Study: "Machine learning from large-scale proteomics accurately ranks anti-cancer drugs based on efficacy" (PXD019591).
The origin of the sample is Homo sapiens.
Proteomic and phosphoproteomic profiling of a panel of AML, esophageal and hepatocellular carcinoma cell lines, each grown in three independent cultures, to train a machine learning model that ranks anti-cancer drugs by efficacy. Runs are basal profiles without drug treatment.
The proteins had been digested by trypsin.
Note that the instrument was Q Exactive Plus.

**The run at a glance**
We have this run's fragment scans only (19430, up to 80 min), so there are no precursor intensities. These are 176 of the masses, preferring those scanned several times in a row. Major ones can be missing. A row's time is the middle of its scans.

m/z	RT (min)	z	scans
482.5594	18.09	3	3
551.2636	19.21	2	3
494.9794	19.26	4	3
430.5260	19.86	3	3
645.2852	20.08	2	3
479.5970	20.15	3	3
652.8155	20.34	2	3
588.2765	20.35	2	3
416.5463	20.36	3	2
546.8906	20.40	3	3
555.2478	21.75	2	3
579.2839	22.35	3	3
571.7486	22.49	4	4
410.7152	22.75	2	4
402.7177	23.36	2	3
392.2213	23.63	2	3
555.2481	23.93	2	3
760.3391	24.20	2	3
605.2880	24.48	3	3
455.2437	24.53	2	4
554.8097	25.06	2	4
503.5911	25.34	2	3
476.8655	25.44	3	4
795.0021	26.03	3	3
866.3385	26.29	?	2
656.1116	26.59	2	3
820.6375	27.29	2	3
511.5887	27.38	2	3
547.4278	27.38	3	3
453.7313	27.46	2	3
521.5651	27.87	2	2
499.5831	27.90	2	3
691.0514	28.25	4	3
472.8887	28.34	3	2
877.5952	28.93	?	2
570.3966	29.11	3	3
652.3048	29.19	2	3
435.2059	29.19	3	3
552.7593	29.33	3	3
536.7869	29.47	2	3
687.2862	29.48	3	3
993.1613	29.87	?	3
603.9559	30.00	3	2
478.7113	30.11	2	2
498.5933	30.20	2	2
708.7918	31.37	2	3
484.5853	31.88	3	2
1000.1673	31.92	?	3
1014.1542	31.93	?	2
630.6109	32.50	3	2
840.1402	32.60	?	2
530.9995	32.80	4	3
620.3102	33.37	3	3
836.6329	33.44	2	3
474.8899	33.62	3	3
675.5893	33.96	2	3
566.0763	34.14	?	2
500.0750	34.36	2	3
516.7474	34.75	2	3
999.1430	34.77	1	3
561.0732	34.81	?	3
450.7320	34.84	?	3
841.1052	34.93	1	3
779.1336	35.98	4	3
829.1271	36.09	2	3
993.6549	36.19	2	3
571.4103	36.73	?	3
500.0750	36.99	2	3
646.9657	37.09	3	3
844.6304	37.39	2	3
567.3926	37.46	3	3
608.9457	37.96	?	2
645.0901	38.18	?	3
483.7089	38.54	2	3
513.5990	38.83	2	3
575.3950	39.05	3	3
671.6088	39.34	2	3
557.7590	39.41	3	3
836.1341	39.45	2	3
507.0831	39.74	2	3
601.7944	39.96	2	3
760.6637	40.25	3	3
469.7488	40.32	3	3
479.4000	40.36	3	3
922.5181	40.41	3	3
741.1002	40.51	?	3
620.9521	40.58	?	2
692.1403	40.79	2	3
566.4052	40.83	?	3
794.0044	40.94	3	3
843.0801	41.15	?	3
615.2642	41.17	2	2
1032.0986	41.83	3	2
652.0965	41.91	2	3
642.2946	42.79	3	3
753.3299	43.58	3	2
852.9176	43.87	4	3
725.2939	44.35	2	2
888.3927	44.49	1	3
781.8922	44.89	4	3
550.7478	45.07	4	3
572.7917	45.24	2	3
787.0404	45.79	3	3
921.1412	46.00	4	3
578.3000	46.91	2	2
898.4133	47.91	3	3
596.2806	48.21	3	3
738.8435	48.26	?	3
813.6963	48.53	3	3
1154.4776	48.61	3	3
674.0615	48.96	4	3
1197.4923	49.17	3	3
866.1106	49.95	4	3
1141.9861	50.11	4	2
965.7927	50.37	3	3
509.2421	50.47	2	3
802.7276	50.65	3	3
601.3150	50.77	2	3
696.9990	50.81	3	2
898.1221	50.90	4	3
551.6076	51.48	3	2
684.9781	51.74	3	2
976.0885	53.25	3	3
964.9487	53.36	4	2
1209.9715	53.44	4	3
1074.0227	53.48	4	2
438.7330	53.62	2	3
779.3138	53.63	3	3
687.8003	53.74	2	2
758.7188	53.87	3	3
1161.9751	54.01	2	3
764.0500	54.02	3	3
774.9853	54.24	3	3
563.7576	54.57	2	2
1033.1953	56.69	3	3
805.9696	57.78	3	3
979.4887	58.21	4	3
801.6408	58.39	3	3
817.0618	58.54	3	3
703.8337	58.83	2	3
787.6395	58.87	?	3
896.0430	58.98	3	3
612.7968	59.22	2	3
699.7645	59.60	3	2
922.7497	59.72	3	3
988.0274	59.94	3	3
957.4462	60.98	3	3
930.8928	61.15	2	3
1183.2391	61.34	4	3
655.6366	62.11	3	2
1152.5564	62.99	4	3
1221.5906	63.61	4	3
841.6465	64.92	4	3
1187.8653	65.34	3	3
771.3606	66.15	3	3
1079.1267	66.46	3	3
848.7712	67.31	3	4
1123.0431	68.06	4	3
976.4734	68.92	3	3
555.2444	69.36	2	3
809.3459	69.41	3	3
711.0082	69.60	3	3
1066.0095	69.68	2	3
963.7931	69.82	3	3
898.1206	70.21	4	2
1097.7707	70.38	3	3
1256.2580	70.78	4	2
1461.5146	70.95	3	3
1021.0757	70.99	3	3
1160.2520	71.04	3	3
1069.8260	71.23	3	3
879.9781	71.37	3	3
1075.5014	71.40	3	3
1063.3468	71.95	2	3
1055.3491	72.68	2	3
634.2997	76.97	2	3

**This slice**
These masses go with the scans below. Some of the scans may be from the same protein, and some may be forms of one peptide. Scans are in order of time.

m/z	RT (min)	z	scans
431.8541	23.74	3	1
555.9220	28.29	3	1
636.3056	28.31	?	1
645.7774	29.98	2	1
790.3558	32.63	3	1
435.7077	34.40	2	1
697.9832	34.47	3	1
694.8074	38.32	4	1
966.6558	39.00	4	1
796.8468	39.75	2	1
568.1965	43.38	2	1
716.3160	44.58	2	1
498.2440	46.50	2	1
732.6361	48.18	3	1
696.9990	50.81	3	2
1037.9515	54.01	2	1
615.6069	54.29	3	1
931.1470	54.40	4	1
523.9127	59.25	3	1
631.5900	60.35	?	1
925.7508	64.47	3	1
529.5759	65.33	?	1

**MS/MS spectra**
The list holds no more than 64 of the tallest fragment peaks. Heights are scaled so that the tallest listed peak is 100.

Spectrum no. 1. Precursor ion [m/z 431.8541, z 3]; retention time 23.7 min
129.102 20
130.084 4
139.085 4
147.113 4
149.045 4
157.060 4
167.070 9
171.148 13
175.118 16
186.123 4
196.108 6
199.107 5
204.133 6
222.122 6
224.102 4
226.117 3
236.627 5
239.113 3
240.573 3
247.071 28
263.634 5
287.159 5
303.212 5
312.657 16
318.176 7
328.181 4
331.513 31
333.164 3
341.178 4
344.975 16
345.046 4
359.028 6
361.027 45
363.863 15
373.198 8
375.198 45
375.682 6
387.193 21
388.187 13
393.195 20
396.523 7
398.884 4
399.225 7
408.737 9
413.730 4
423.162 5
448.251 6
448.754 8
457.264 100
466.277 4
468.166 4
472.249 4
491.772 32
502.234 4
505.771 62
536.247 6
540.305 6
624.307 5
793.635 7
Interpreted peaks:
y1+ +K	147.113
y2+ +G	204.133
y4+ +GG	318.176
y5+ +G	375.198
y6+ +P	472.249
y6++	236.627
y1-H2O+	129.102
y1-NH3+	130.084
y2-H2O+	186.123
b4-H2O+	423.162
b5-H2O+	536.247
Hits:
#1 SDHTLTS(ph)PGGGGK | 0.35
#2 SDHTLT(ph)SPGGGGK | 0.30
#3 SDHT(ph)LTSPGGGGK | 0.20
The fragments leave the site open.
Protein: Nuclear receptor corepressor 2 (NCOR2, Q9Y618)

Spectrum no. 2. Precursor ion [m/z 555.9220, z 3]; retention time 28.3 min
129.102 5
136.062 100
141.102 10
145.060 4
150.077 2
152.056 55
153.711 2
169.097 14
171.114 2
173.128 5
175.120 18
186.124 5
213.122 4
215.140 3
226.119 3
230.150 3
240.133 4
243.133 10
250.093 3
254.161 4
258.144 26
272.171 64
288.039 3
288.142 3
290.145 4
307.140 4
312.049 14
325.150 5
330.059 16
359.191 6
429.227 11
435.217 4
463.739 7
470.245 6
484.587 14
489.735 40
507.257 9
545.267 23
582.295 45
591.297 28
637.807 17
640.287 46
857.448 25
Interpreted peaks:
y1+ +R	175.120
y2+ +P	272.171
y5+ +GSE	545.267
y8+ +PSK	857.448
y8++	429.227
y12++	640.287
b2+ +SG	145.060
b3+ +L	258.144
y2-H2O+	254.161
y9-H3PO4++	463.739
y10-H3PO4++	507.257
y12-H3PO4++	591.297
b3-H2O+	240.133
a3+	230.150
Hits:
#1 SGLEPASS(ph)PSKGSEPR | 0.95
Protein: Nuclear receptor corepressor 2 (NCOR2, Q9Y618)

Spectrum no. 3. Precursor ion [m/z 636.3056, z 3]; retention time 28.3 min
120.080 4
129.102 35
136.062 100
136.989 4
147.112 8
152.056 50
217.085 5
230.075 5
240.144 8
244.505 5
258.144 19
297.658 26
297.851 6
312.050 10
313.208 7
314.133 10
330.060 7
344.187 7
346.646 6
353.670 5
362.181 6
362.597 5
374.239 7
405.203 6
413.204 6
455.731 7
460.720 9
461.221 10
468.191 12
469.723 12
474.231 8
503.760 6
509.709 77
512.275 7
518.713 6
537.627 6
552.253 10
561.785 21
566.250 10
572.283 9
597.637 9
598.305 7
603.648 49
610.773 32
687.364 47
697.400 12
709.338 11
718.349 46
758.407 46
Interpreted peaks:
y1+ +K	147.112
y3+ +VQ	374.239
y6+ +PSE	687.364
y6++	344.187
y7+ +A	758.407
b2+ +RR	313.208
b5++ +PS(ph)D	346.646
b7++ +EN	468.191
b8++ +T	518.713
b10++ +IA	610.773
y1-H2O+	129.102
y2-NH3+	258.144
b4-H3PO4++	240.144
b5-H3PO4++	297.658
b6-H3PO4++	362.181
b8-H3PO4++	469.723
b8-H2O++	509.709
b9-H2O++	566.250
b10-H3PO4++	561.785
b13-H3PO4++	718.349
p-H3PO4+++	603.648
int(PSE)	314.133
int(PSEV)	413.204
Hits:
#1 RRPS(ph)DENTIAPSEVQK | 0.99
Protein: Liprin-beta-1 (PPFIBP1, Q86W92)

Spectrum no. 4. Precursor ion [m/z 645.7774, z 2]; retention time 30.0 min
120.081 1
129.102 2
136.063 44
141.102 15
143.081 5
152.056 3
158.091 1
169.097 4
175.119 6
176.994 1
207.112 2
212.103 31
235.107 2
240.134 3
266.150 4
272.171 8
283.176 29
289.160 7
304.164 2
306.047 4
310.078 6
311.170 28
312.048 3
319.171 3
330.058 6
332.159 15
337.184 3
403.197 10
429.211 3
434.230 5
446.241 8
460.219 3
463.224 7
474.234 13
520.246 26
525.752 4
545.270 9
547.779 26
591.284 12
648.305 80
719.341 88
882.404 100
Interpreted peaks:
y1+ +R	175.119
y3+ +GS	319.171
y5+ +GS	463.224
y6+ +G	520.246
y7+ +A	591.284
y8+ +G	648.305
y9+ +A	719.341
y10+ +Y	882.404
b2+ +AA	143.081
b3+ +S(ph)	310.078
y1-NH3+	158.091
y12-H3PO4++	525.752
b3-H3PO4+	212.103
b4-H3PO4+	311.170
b5-H3PO4+	474.234
b6-H3PO4+	545.270
int(YA-CO)	207.112
int(YA)	235.107
Hits:
#1 AAS(ph)VYAGAGGSGSR | 0.99
Protein: Keratin, type I cytoskeletal 18 (KRT18, P05783) (or a close relative)

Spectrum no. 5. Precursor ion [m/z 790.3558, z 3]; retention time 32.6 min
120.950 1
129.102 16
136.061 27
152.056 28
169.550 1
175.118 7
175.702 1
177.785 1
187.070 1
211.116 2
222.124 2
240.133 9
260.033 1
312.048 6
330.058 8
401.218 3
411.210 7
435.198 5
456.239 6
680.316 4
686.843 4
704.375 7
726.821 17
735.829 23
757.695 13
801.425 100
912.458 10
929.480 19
Interpreted peaks:
y1+ +R	175.118
y3+ +ME	435.198
y6+ +GLV	704.375
y7+ +P	801.425
y7++	401.218
y8+ +Q	929.480
y12++	686.843
y8-NH3+	912.458
y8-H2O++	456.239
b2-NH3+	211.116
b4-H3PO4+	411.210
b14-H3PO4++	735.829
p-H3PO4+++	757.695
int(GE)	187.070
Hits:
#1 ARNS(ph)GTQSDGEEKQPGLVMER | 0.60
#2 ARNSGTQS(ph)DGEEKQPGLVMER | 0.15
#3 ARNSGT(ph)QSDGEEKQPGLVMER | 0.10
The fragments leave the site open.
Protein: LLGL scribble cell polarity complex component 2 (LLGL2, Q6P1M3)

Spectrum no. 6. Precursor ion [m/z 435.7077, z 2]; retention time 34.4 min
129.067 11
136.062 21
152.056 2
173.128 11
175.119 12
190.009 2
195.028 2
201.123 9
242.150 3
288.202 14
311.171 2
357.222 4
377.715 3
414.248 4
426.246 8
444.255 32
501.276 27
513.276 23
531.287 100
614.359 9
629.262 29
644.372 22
Interpreted peaks:
y1+ +R	175.119
y2+ +L	288.202
y5+ +SSS(ph)	629.262
b2+ +GA	129.067
b3+ +L	242.150
y3-H3PO4+	357.222
y4-H3PO4+	444.255
y5-H3PO4+	531.287
y6-H3PO4+	644.372
b4-H2O+	311.171
int(LS-CO)	173.128
int(LS)	201.123
Hits:
#1 GALSSS(ph)LR | 0.90
#2 GALSS(ph)SLR | 0.10
The fragments leave the site open.
Protein: IQ motif and SEC7 domain-containing protein 2 (IQSEC2, Q5JU85)

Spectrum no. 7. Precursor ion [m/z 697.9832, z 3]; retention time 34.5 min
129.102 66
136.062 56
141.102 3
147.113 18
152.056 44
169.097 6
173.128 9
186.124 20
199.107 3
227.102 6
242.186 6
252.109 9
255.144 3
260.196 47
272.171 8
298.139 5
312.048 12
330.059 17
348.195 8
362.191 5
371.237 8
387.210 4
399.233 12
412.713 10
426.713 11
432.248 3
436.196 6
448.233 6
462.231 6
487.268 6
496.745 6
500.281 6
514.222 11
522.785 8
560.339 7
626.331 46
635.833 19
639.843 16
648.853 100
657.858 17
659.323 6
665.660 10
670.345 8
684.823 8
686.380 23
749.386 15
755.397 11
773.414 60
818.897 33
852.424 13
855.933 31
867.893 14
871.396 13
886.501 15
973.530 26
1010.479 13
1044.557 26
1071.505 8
Interpreted peaks:
y1+ +K	147.113
y2+ +L	260.196
y4+ +GD	432.248
y5+ +K	560.339
y8+ +SGS(ph)	871.396
y8++	436.196
y10+ +SI	1071.505
y13++ +PEA	684.823
b2+ +GK	186.124
b5+ +GGV	399.233
b6+ +T	500.281
y1-H2O+	129.102
y2-H2O+	242.186
y7-H3PO4+	686.380
y8-H3PO4+	773.414
y8-H3PO4++	387.210
y9-H3PO4+	886.501
y10-H3PO4+	973.530
y10-H3PO4++	487.268
y11-H3PO4+	1044.557
y11-H3PO4++	522.785
y13-H3PO4++	635.833
b2-NH3+	169.097
b8-H3PO4+	626.331
b9-H3PO4++	362.191
b10-H3PO4+	852.424
b10-H3PO4++	426.713
b11-H3PO4++	462.231
b12-H3PO4+	1010.479
b19-H3PO4++	867.893
a5+	371.237
int(PE-CO)	199.107
int(PE)	227.102
int(PEA)	298.139
Hits:
#1 GKGGVTGS(ph)PEASISGS(ph)KGDLK | 0.90
#2 GKGGVTGS(ph)PEASIS(ph)GSKGDLK | 0.05
The fragments leave the site open.
Protein: Neuroblast differentiation-associated protein AHNAK (AHNAK, Q09666)

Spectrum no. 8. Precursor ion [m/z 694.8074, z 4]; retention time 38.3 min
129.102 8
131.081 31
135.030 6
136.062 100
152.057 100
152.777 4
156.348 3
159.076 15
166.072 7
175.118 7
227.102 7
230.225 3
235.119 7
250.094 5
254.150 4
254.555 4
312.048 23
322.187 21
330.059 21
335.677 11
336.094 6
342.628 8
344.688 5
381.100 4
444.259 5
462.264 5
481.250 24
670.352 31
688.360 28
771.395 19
Interpreted peaks:
y1+ +R	175.118
y4+ +SLS	462.264
y6+ +PE	688.360
y6++	344.688
b2+ +SA	159.076
y4-H2O+	444.259
y6-H2O+	670.352
y6-H2O++	335.677
y7-H3PO4+	771.395
a2+	131.081
int(PAS(ph))	336.094
Hits:
#1 SAPAS(ph)PNHAGVLSAHSSGAQT(ph)PESLSR | 0.35
#2 SAPASPNHAGVLS(ph)AHSSGAQT(ph)PESLSR | 0.05
The fragments leave the site open.
Protein: Forkhead box protein K2 (FOXK2, Q01167), if the peptide is right

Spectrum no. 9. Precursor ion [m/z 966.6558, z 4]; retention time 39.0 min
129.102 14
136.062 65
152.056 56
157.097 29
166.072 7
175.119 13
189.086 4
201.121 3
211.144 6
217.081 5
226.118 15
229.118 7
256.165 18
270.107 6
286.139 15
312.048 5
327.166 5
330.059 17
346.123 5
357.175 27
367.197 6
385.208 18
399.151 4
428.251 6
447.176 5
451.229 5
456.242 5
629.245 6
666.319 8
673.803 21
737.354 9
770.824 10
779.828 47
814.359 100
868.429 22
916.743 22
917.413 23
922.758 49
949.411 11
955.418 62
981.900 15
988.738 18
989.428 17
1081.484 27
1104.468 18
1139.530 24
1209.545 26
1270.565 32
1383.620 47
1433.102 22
Interpreted peaks:
y1+ +R	175.119
y3+ +FE	451.229
y3++	226.118
y5+ +SQ	666.319
y6+ +A	737.354
y9+ +SQE	1081.484
y10+ +Q	1209.545
y11++ +H	673.803
b2+ +VG	157.097
b3+ +V	256.165
b4+ +E	385.208
b5+ +A	456.242
y14-H3PO4++	814.359
y17-H3PO4++	981.900
b4-H2O+	367.197
a2+	129.102
a5+	428.251
int(GVE)	286.139
int(TPQ)	327.166
int(SEE)	346.123
int(GVEA)	357.175
Hits:
#1 VGVEASEETPQTSSSSARPGT(ph)PS(ph)DHQSQEASQFER | 0.35
#2 VGVEASEET(ph)PQTSSSSARPGTPS(ph)DHQSQEASQFER | 0.15
The fragments leave the site open.
Protein: GRB10-interacting GYF protein 2 (GIGYF2, Q6Y7W6), if the peptide is right

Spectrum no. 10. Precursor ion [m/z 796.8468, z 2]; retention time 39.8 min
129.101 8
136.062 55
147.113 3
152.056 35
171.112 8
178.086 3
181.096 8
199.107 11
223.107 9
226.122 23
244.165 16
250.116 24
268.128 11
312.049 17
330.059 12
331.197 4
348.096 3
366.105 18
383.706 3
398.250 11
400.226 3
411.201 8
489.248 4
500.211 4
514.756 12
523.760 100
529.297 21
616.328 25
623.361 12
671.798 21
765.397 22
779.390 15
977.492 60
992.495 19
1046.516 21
Interpreted peaks:
y1+ +K	147.113
y2+ +P	244.165
y3+ +S	331.197
y5+ +PT	529.297
y6+ +S	616.328
y7+ +Y	779.390
y9+ +PT	977.492
y9++	489.248
y12++ +PTS(ph)	671.798
y1-H2O+	129.101
y10-H3PO4+	1046.516
y10-H3PO4++	523.760
a2+	223.107
int(PT-CO)	171.112
int(PT-H2O)	181.096
int(PT)	199.107
int(PTS(ph)-H2O)	348.096
int(PTS(ph))	366.105
Hits:
#1 YSPTS(ph)PTYSPTSPK | 0.98
Protein: DNA-directed RNA polymerase II subunit RPB1 (POLR2A, P24928)

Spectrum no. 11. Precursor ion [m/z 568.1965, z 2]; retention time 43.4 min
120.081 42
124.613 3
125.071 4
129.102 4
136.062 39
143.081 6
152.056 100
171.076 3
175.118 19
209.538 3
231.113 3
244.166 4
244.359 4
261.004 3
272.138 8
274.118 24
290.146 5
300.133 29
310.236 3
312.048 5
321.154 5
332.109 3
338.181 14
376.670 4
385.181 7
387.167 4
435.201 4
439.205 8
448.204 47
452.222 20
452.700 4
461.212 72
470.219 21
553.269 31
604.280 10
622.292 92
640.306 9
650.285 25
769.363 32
Interpreted peaks:
y1+ +R	175.118
y2+ +Y	338.181
y3+ +N	452.222
y4+ +T	553.269
y2-NH3+	321.154
y3-NH3+	435.201
y5-H3PO4+	622.292
y6-H3PO4+	769.363
y6-H3PO4++	385.181
b2-H3PO4+	171.076
Imm-F	120.081
Hits:
#1 ST(ph)FS(ph)TNYR | 0.55
#2 S(ph)TFS(ph)TNYR | 0.45
The fragments leave the site open.
Protein: Keratin, type I cytoskeletal 18 (KRT18, P05783) (or a close relative)

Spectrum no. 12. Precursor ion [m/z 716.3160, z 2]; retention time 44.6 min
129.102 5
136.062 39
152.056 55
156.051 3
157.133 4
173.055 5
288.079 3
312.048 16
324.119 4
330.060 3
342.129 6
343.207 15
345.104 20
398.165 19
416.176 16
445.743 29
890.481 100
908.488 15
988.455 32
Interpreted peaks:
y3+ +PAR	343.207
y10+	988.455
b2+ +DG	173.055
b3+ +D	288.079
b4+ +G	345.104
y10-H3PO4+	890.481
y10-H3PO4++	445.743
Hits:
#1 DGDGVPGGGPLS(ph)PAR | 0.90
Protein: Rho guanine nucleotide exchange factor 1 (ARHGEF1, Q92888)

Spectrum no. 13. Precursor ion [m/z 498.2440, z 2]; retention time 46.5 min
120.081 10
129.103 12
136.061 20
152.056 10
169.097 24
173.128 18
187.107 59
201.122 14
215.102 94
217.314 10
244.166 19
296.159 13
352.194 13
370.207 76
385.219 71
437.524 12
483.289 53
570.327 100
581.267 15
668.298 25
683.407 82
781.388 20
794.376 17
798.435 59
Interpreted peaks:
y2+ +PK	244.166
y5+ +LGS(ph)	581.267
y6+ +S	668.298
y7+ +L	781.388
b2+ +VD	215.102
y1-H2O+	129.103
y4-H3PO4+	370.207
y5-H3PO4+	483.289
y6-H3PO4+	570.327
y7-H3PO4+	683.407
y8-H3PO4+	798.435
a2+	187.107
int(LS-CO)	173.128
int(LS)	201.122
Hits:
#1 VDLSLGS(ph)PK | 0.99
Protein: Neuroblast differentiation-associated protein AHNAK (AHNAK, Q09666)

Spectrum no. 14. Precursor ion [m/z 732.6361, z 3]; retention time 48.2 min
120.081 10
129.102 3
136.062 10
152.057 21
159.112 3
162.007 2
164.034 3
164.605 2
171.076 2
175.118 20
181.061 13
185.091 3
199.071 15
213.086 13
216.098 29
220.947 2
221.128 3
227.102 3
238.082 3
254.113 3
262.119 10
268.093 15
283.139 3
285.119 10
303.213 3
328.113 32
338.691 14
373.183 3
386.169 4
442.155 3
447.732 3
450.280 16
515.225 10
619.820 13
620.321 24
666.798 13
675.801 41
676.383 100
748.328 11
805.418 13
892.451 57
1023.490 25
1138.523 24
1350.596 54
Interpreted peaks:
y1+ +R	175.118
y2+ +K	303.213
y3+ +F	450.280
y5+ +PE	676.383
y5++	338.691
y6+ +E	805.418
y7+ +S	892.451
y8+ +M	1023.490
y9+ +D	1138.523
y11+ +PD	1350.596
y11++	675.801
b2+ +SQ	216.098
y11-H2O++	666.798
b2-NH3+	199.071
b3-H3PO4+	285.119
b4-H3PO4+	386.169
b7-H3PO4+	748.328
int(PD-CO)	185.091
int(PD)	213.086
int(EP)	227.102
int(FN)	262.119
int(PDD)	328.113
int(NPDD)	442.155
Imm-F	120.081
Hits:
#1 SQS(ph)TTFNPDDMSEPEFKR | 0.55
#2 SQSTT(ph)FNPDDMSEPEFKR | 0.25
#3 SQST(ph)TFNPDDMSEPEFKR | 0.20
The fragments leave the site open.
Protein: Liprin-beta-1 (PPFIBP1, Q86W92)

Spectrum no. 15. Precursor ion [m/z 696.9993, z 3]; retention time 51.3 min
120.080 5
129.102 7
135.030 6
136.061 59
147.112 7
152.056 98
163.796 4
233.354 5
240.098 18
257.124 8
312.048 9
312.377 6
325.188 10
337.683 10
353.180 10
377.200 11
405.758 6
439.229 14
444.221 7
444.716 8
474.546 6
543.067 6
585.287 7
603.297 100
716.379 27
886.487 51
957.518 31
Interpreted peaks:
y1+ +K	147.112
y3+ +TE	377.200
y5+ +PE	603.297
y6+ +L	716.379
y8+ +GI	886.487
y9+ +A	957.518
b2+ +QQ	257.124
y1-H2O+	129.102
y5-H2O+	585.287
b2-NH3+	240.098
b3-NH3+	353.180
b4-H3PO4+	439.229
Hits:
#1 QQLS(ph)PSPGQEAGILPETEK | 0.60
#2 QQLSPS(ph)PGQEAGILPETEK | 0.30
The fragments leave the site open.
Protein: Cytoplasmic polyadenylation element-binding protein 4 (CPEB4, Q17RY0)

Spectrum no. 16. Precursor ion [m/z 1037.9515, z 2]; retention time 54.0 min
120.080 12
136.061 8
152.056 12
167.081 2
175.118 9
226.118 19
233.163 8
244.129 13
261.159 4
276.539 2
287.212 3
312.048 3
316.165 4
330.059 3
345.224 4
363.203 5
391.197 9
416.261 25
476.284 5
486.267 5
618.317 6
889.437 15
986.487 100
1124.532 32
Interpreted peaks:
y1+ +R	175.118
y3+ +GL	345.224
y4+ +A	416.261
y6+ +SD	618.317
y9+ +PSS	889.437
y10+ +P	986.487
b3+ +GSV	244.129
b4+ +F	391.197
b3-H2O+	226.118
b5-H2O+	486.267
a4+	363.203
int(FL-CO)	233.163
int(FL)	261.159
Imm-F	120.080
Hits:
#1 GSVFLESDSS(ph)PPSSSDAGLR | 0.50
#2 GSVFLES(ph)DSSPPSSSDAGLR | 0.25
#3 GSVFLESDS(ph)SPPSSSDAGLR | 0.15
The fragments leave the site open.
Protein: TBC1 domain family member 16 (TBC1D16, Q8TBP0)

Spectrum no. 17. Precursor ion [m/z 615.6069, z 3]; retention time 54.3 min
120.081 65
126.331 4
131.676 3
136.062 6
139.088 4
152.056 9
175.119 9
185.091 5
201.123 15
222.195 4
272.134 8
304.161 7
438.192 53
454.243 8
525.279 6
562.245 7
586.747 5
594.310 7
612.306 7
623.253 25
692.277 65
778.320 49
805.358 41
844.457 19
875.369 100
Interpreted peaks:
y1+ +R	175.119
y2+ +E	304.161
y4+ +EE	562.245
y6+ +SE	778.320
y7+ +P	875.369
y7++	438.192
b2+ +RD	272.134
b5+ +S(ph)LA	623.253
b4-H3PO4+	454.243
b5-H3PO4+	525.279
b6-H3PO4+	612.306
b6-H2O+	692.277
b7-H2O+	805.358
int(PS)	185.091
int(SL)	201.123
Imm-F	120.081
Hits:
#1 RDS(ph)LASLFPSEEEER | 0.99
Protein: Kinesin light chain 3 (KLC3, Q6P597)

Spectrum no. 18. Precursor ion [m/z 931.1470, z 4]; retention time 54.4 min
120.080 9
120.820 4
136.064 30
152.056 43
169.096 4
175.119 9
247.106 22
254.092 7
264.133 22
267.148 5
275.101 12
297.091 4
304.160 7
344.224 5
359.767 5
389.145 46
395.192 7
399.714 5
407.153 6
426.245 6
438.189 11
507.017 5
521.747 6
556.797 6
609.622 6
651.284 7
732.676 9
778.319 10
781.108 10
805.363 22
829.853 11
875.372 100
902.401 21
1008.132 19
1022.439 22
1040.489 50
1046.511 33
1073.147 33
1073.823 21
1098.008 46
Interpreted peaks:
y1+ +R	175.119
y2+ +E	304.160
y6+	778.319
y7+ +P	875.372
y7++	438.189
y8+ +F	1022.439
y18++	1098.008
b3+ +QYD	407.153
b2-NH3+	275.101
b3-H2O+	389.145
a2+	264.133
int(PA)	169.096
int(PPAE)	395.192
Imm-F	120.080
Hits:
#1 QYDPPAESQQSES(ph)PPRRDSLAS(ph)LFPSEEEER | 0.15
#2 QYDPPAESQQSES(ph)PPRRDS(ph)LASLFPSEEEER | 0.15
#3 QYDPPAES(ph)QQSESPPRRDSLAS(ph)LFPSEEEER | 0.05
#4 QYDPPAES(ph)QQSESPPRRDS(ph)LASLFPSEEEER | 0.05
The fragments leave the site open.
Protein: Kinesin light chain 3 (KLC3, Q6P597), if the peptide is right

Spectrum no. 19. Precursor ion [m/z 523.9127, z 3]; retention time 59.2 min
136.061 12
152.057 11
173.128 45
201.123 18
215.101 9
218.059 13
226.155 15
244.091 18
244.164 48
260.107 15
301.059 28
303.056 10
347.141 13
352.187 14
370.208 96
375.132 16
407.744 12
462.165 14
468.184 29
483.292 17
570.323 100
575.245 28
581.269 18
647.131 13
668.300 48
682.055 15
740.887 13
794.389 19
Compared with scan 13, this peptide measures about 574.24 Da heavier. Recurring here: that scan's y2+, y5+ and y6+.
Interpreted peaks:
y2+ +PK	244.164
y4+ +GS(ph)	468.184
y5+ +L	581.269
y6+ +S	668.300
b2+ +IS	201.123
b5+ +MQD	575.245
y2-H2O+	226.155
y4-H3PO4+	370.208
y5-H3PO4+	483.292
y6-H3PO4+	570.323
a2+	173.128
int(DV)	215.101
int(QD)	244.091
int(MQ)	260.107
int(MQD)	375.132
int(SMQD)	462.165
Hits:
#1 ISMQDVDLSLGS(ph)PK | 0.90
Protein: Neuroblast differentiation-associated protein AHNAK (AHNAK, Q09666)

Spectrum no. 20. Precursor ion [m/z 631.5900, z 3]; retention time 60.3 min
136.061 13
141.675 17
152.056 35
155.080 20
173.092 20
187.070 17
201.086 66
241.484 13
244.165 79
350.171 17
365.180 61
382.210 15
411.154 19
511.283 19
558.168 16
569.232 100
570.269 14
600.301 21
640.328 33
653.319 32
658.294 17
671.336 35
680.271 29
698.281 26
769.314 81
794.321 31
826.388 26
Interpreted peaks:
y2+ +PK	244.165
y5+ +ASS(ph)	569.232
y6+ +E	698.281
y7+ +A	769.314
y6-H3PO4+	600.301
y6-H2O+	680.271
y7-H3PO4+	671.336
b6-H3PO4+	511.283
b7-H3PO4+	640.328
b9-H3PO4+	826.388
int(EA-CO)	173.092
int(EG)	187.070
int(EA)	201.086
Hits:
#1 ASLGS(ph)LEGEAEAEASS(ph)PK | 0.40
#2 AS(ph)LGSLEGEAEAEASS(ph)PK | 0.40
The fragments leave the site open.
Protein: Neuroblast differentiation-associated protein AHNAK (AHNAK, Q09666), if the peptide is right

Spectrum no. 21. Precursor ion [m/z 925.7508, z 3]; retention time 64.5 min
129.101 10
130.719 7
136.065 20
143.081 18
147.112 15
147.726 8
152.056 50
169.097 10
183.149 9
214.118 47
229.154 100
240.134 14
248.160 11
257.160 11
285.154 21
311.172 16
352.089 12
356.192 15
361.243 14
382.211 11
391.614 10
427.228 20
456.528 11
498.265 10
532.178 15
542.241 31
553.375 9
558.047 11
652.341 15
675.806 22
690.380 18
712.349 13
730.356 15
Interpreted peaks:
y1+ +K	147.112
y2+ +T	248.160
y3+ +L	361.243
y6+ +PTM	690.380
y9++ +PES(ph)	542.241
b2+ +AA	143.081
b3+ +A	214.118
b4+ +A	285.154
b5+ +A	356.192
b6+ +A	427.228
b7+ +A	498.265
y1-H2O+	129.101
y12-H3PO4++	675.806
b9-H2O+	652.341
a4+	257.160
int(AP)	169.097
int(AAP)	240.134
int(PSS(ph))	352.089
Hits:
#1 AAAAAAAATM(ox)ALAAPSS(ph)PTPES(ph)PTMLTK | 0.55
#2 AAAAAAAATM(ox)ALAAPSSPT(ph)PES(ph)PTMLTK | 0.15
#3 AAAAAAAATM(ox)ALAAPS(ph)SPTPES(ph)PTMLTK | 0.10
The fragments leave the site open.
Protein: Inner centromere protein (INCENP, Q9NQS7), if the peptide is right

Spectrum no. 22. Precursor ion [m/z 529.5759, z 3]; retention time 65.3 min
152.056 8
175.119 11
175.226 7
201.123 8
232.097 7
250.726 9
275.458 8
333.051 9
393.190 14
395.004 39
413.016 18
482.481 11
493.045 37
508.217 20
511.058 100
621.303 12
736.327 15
Interpreted peaks:
y1+ +R	175.119
y3+ +SM	393.190
y4+ +D	508.217
y5+ +L	621.303
y6+ +D	736.327
b2+ +TV	201.123
Hits:
#1 TVQS(ph)LEIDLDSMR | 0.90
#2 T(ph)VQSLEIDLDSMR | 0.05
The fragments leave the site open.
Protein: Keratin, type I cytoskeletal 18 (KRT18, P05783) (or a close relative)

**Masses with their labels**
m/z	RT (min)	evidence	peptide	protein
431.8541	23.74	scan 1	SDHTLTS(ph)PGGGGK (site uncertain)	NCOR2
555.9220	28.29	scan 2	SGLEPASS(ph)PSKGSEPR	NCOR2
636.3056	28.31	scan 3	RRPS(ph)DENTIAPSEVQK	PPFIBP1
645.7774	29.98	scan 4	AAS(ph)VYAGAGGSGSR	KRT18 (or a close relative)
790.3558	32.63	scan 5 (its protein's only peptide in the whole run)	ARNS(ph)GTQSDGEEKQPGLVMER (site uncertain)	LLGL2 (rests on one peptide)
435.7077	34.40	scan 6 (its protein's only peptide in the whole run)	GALSSS(ph)LR (site uncertain)	IQSEC2 (rests on one peptide)
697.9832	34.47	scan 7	GKGGVTGS(ph)PEASISGS(ph)KGDLK (site uncertain)	AHNAK
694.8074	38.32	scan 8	SAPAS(ph)PNHAGVLSAHSSGAQT(ph)PESLSR (only a guess)	FOXK2, if the peptide is right
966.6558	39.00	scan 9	VGVEASEETPQTSSSSARPGT(ph)PS(ph)DHQSQEASQFER (only a guess)	GIGYF2, if the peptide is right
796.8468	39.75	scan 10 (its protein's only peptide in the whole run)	YSPTS(ph)PTYSPTSPK	POLR2A (rests on one peptide)
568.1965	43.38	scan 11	ST(ph)FS(ph)TNYR (site uncertain)	KRT18 (or a close relative)
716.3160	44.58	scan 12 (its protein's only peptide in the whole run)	DGDGVPGGGPLS(ph)PAR	ARHGEF1 (rests on one peptide)
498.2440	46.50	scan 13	VDLSLGS(ph)PK	AHNAK
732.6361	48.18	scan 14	SQS(ph)TTFNPDDMSEPEFKR (site uncertain)	PPFIBP1
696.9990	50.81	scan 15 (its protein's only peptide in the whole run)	QQLS(ph)PSPGQEAGILPETEK (site uncertain)	CPEB4 (rests on one peptide)
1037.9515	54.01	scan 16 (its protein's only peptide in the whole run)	GSVFLESDSS(ph)PPSSSDAGLR (site uncertain)	TBC1D16 (rests on one peptide)
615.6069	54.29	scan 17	RDS(ph)LASLFPSEEEER	KLC3
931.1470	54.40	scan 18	QYDPPAESQQSES(ph)PPRRDSLAS(ph)LFPSEEEER (only a guess)	KLC3, if the peptide is right
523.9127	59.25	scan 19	ISMQDVDLSLGS(ph)PK	AHNAK
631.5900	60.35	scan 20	ASLGS(ph)LEGEAEAEASS(ph)PK (only a guess)	AHNAK, if the peptide is right
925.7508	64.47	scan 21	AAAAAAAATM(ox)ALAAPSS(ph)PTPES(ph)PTMLTK (uncertain)	INCENP, if the peptide is right
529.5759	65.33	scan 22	TVQS(ph)LEIDLDSMR (site uncertain)	KRT18 (or a close relative)

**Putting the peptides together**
- Scans 1 and 2: 2 peptides of Nuclear receptor corepressor 2 (NCOR2, Q9Y618). These scans cover residues 1964-1979 and 2387-2399 of its 2514 residues.
- Scans 3 and 14: 2 peptides of Liprin-beta-1 (PPFIBP1, Q86W92). These scans cover residues 599-616 and 791-806 of its 1011 residues.
- Scans 4, 11 and 22: 3 peptides of Keratin, type I cytoskeletal 18 (KRT18, P05783). These scans cover residues 7-14, 32-45 and 302-314 of its 430 residues.
- Scans 7, 13 and 19: 3 peptides of Neuroblast differentiation-associated protein AHNAK (AHNAK, Q09666). These scans cover residues 500-513 and 5724-5744 of its 5890 residues. Scan 20 may belong here too.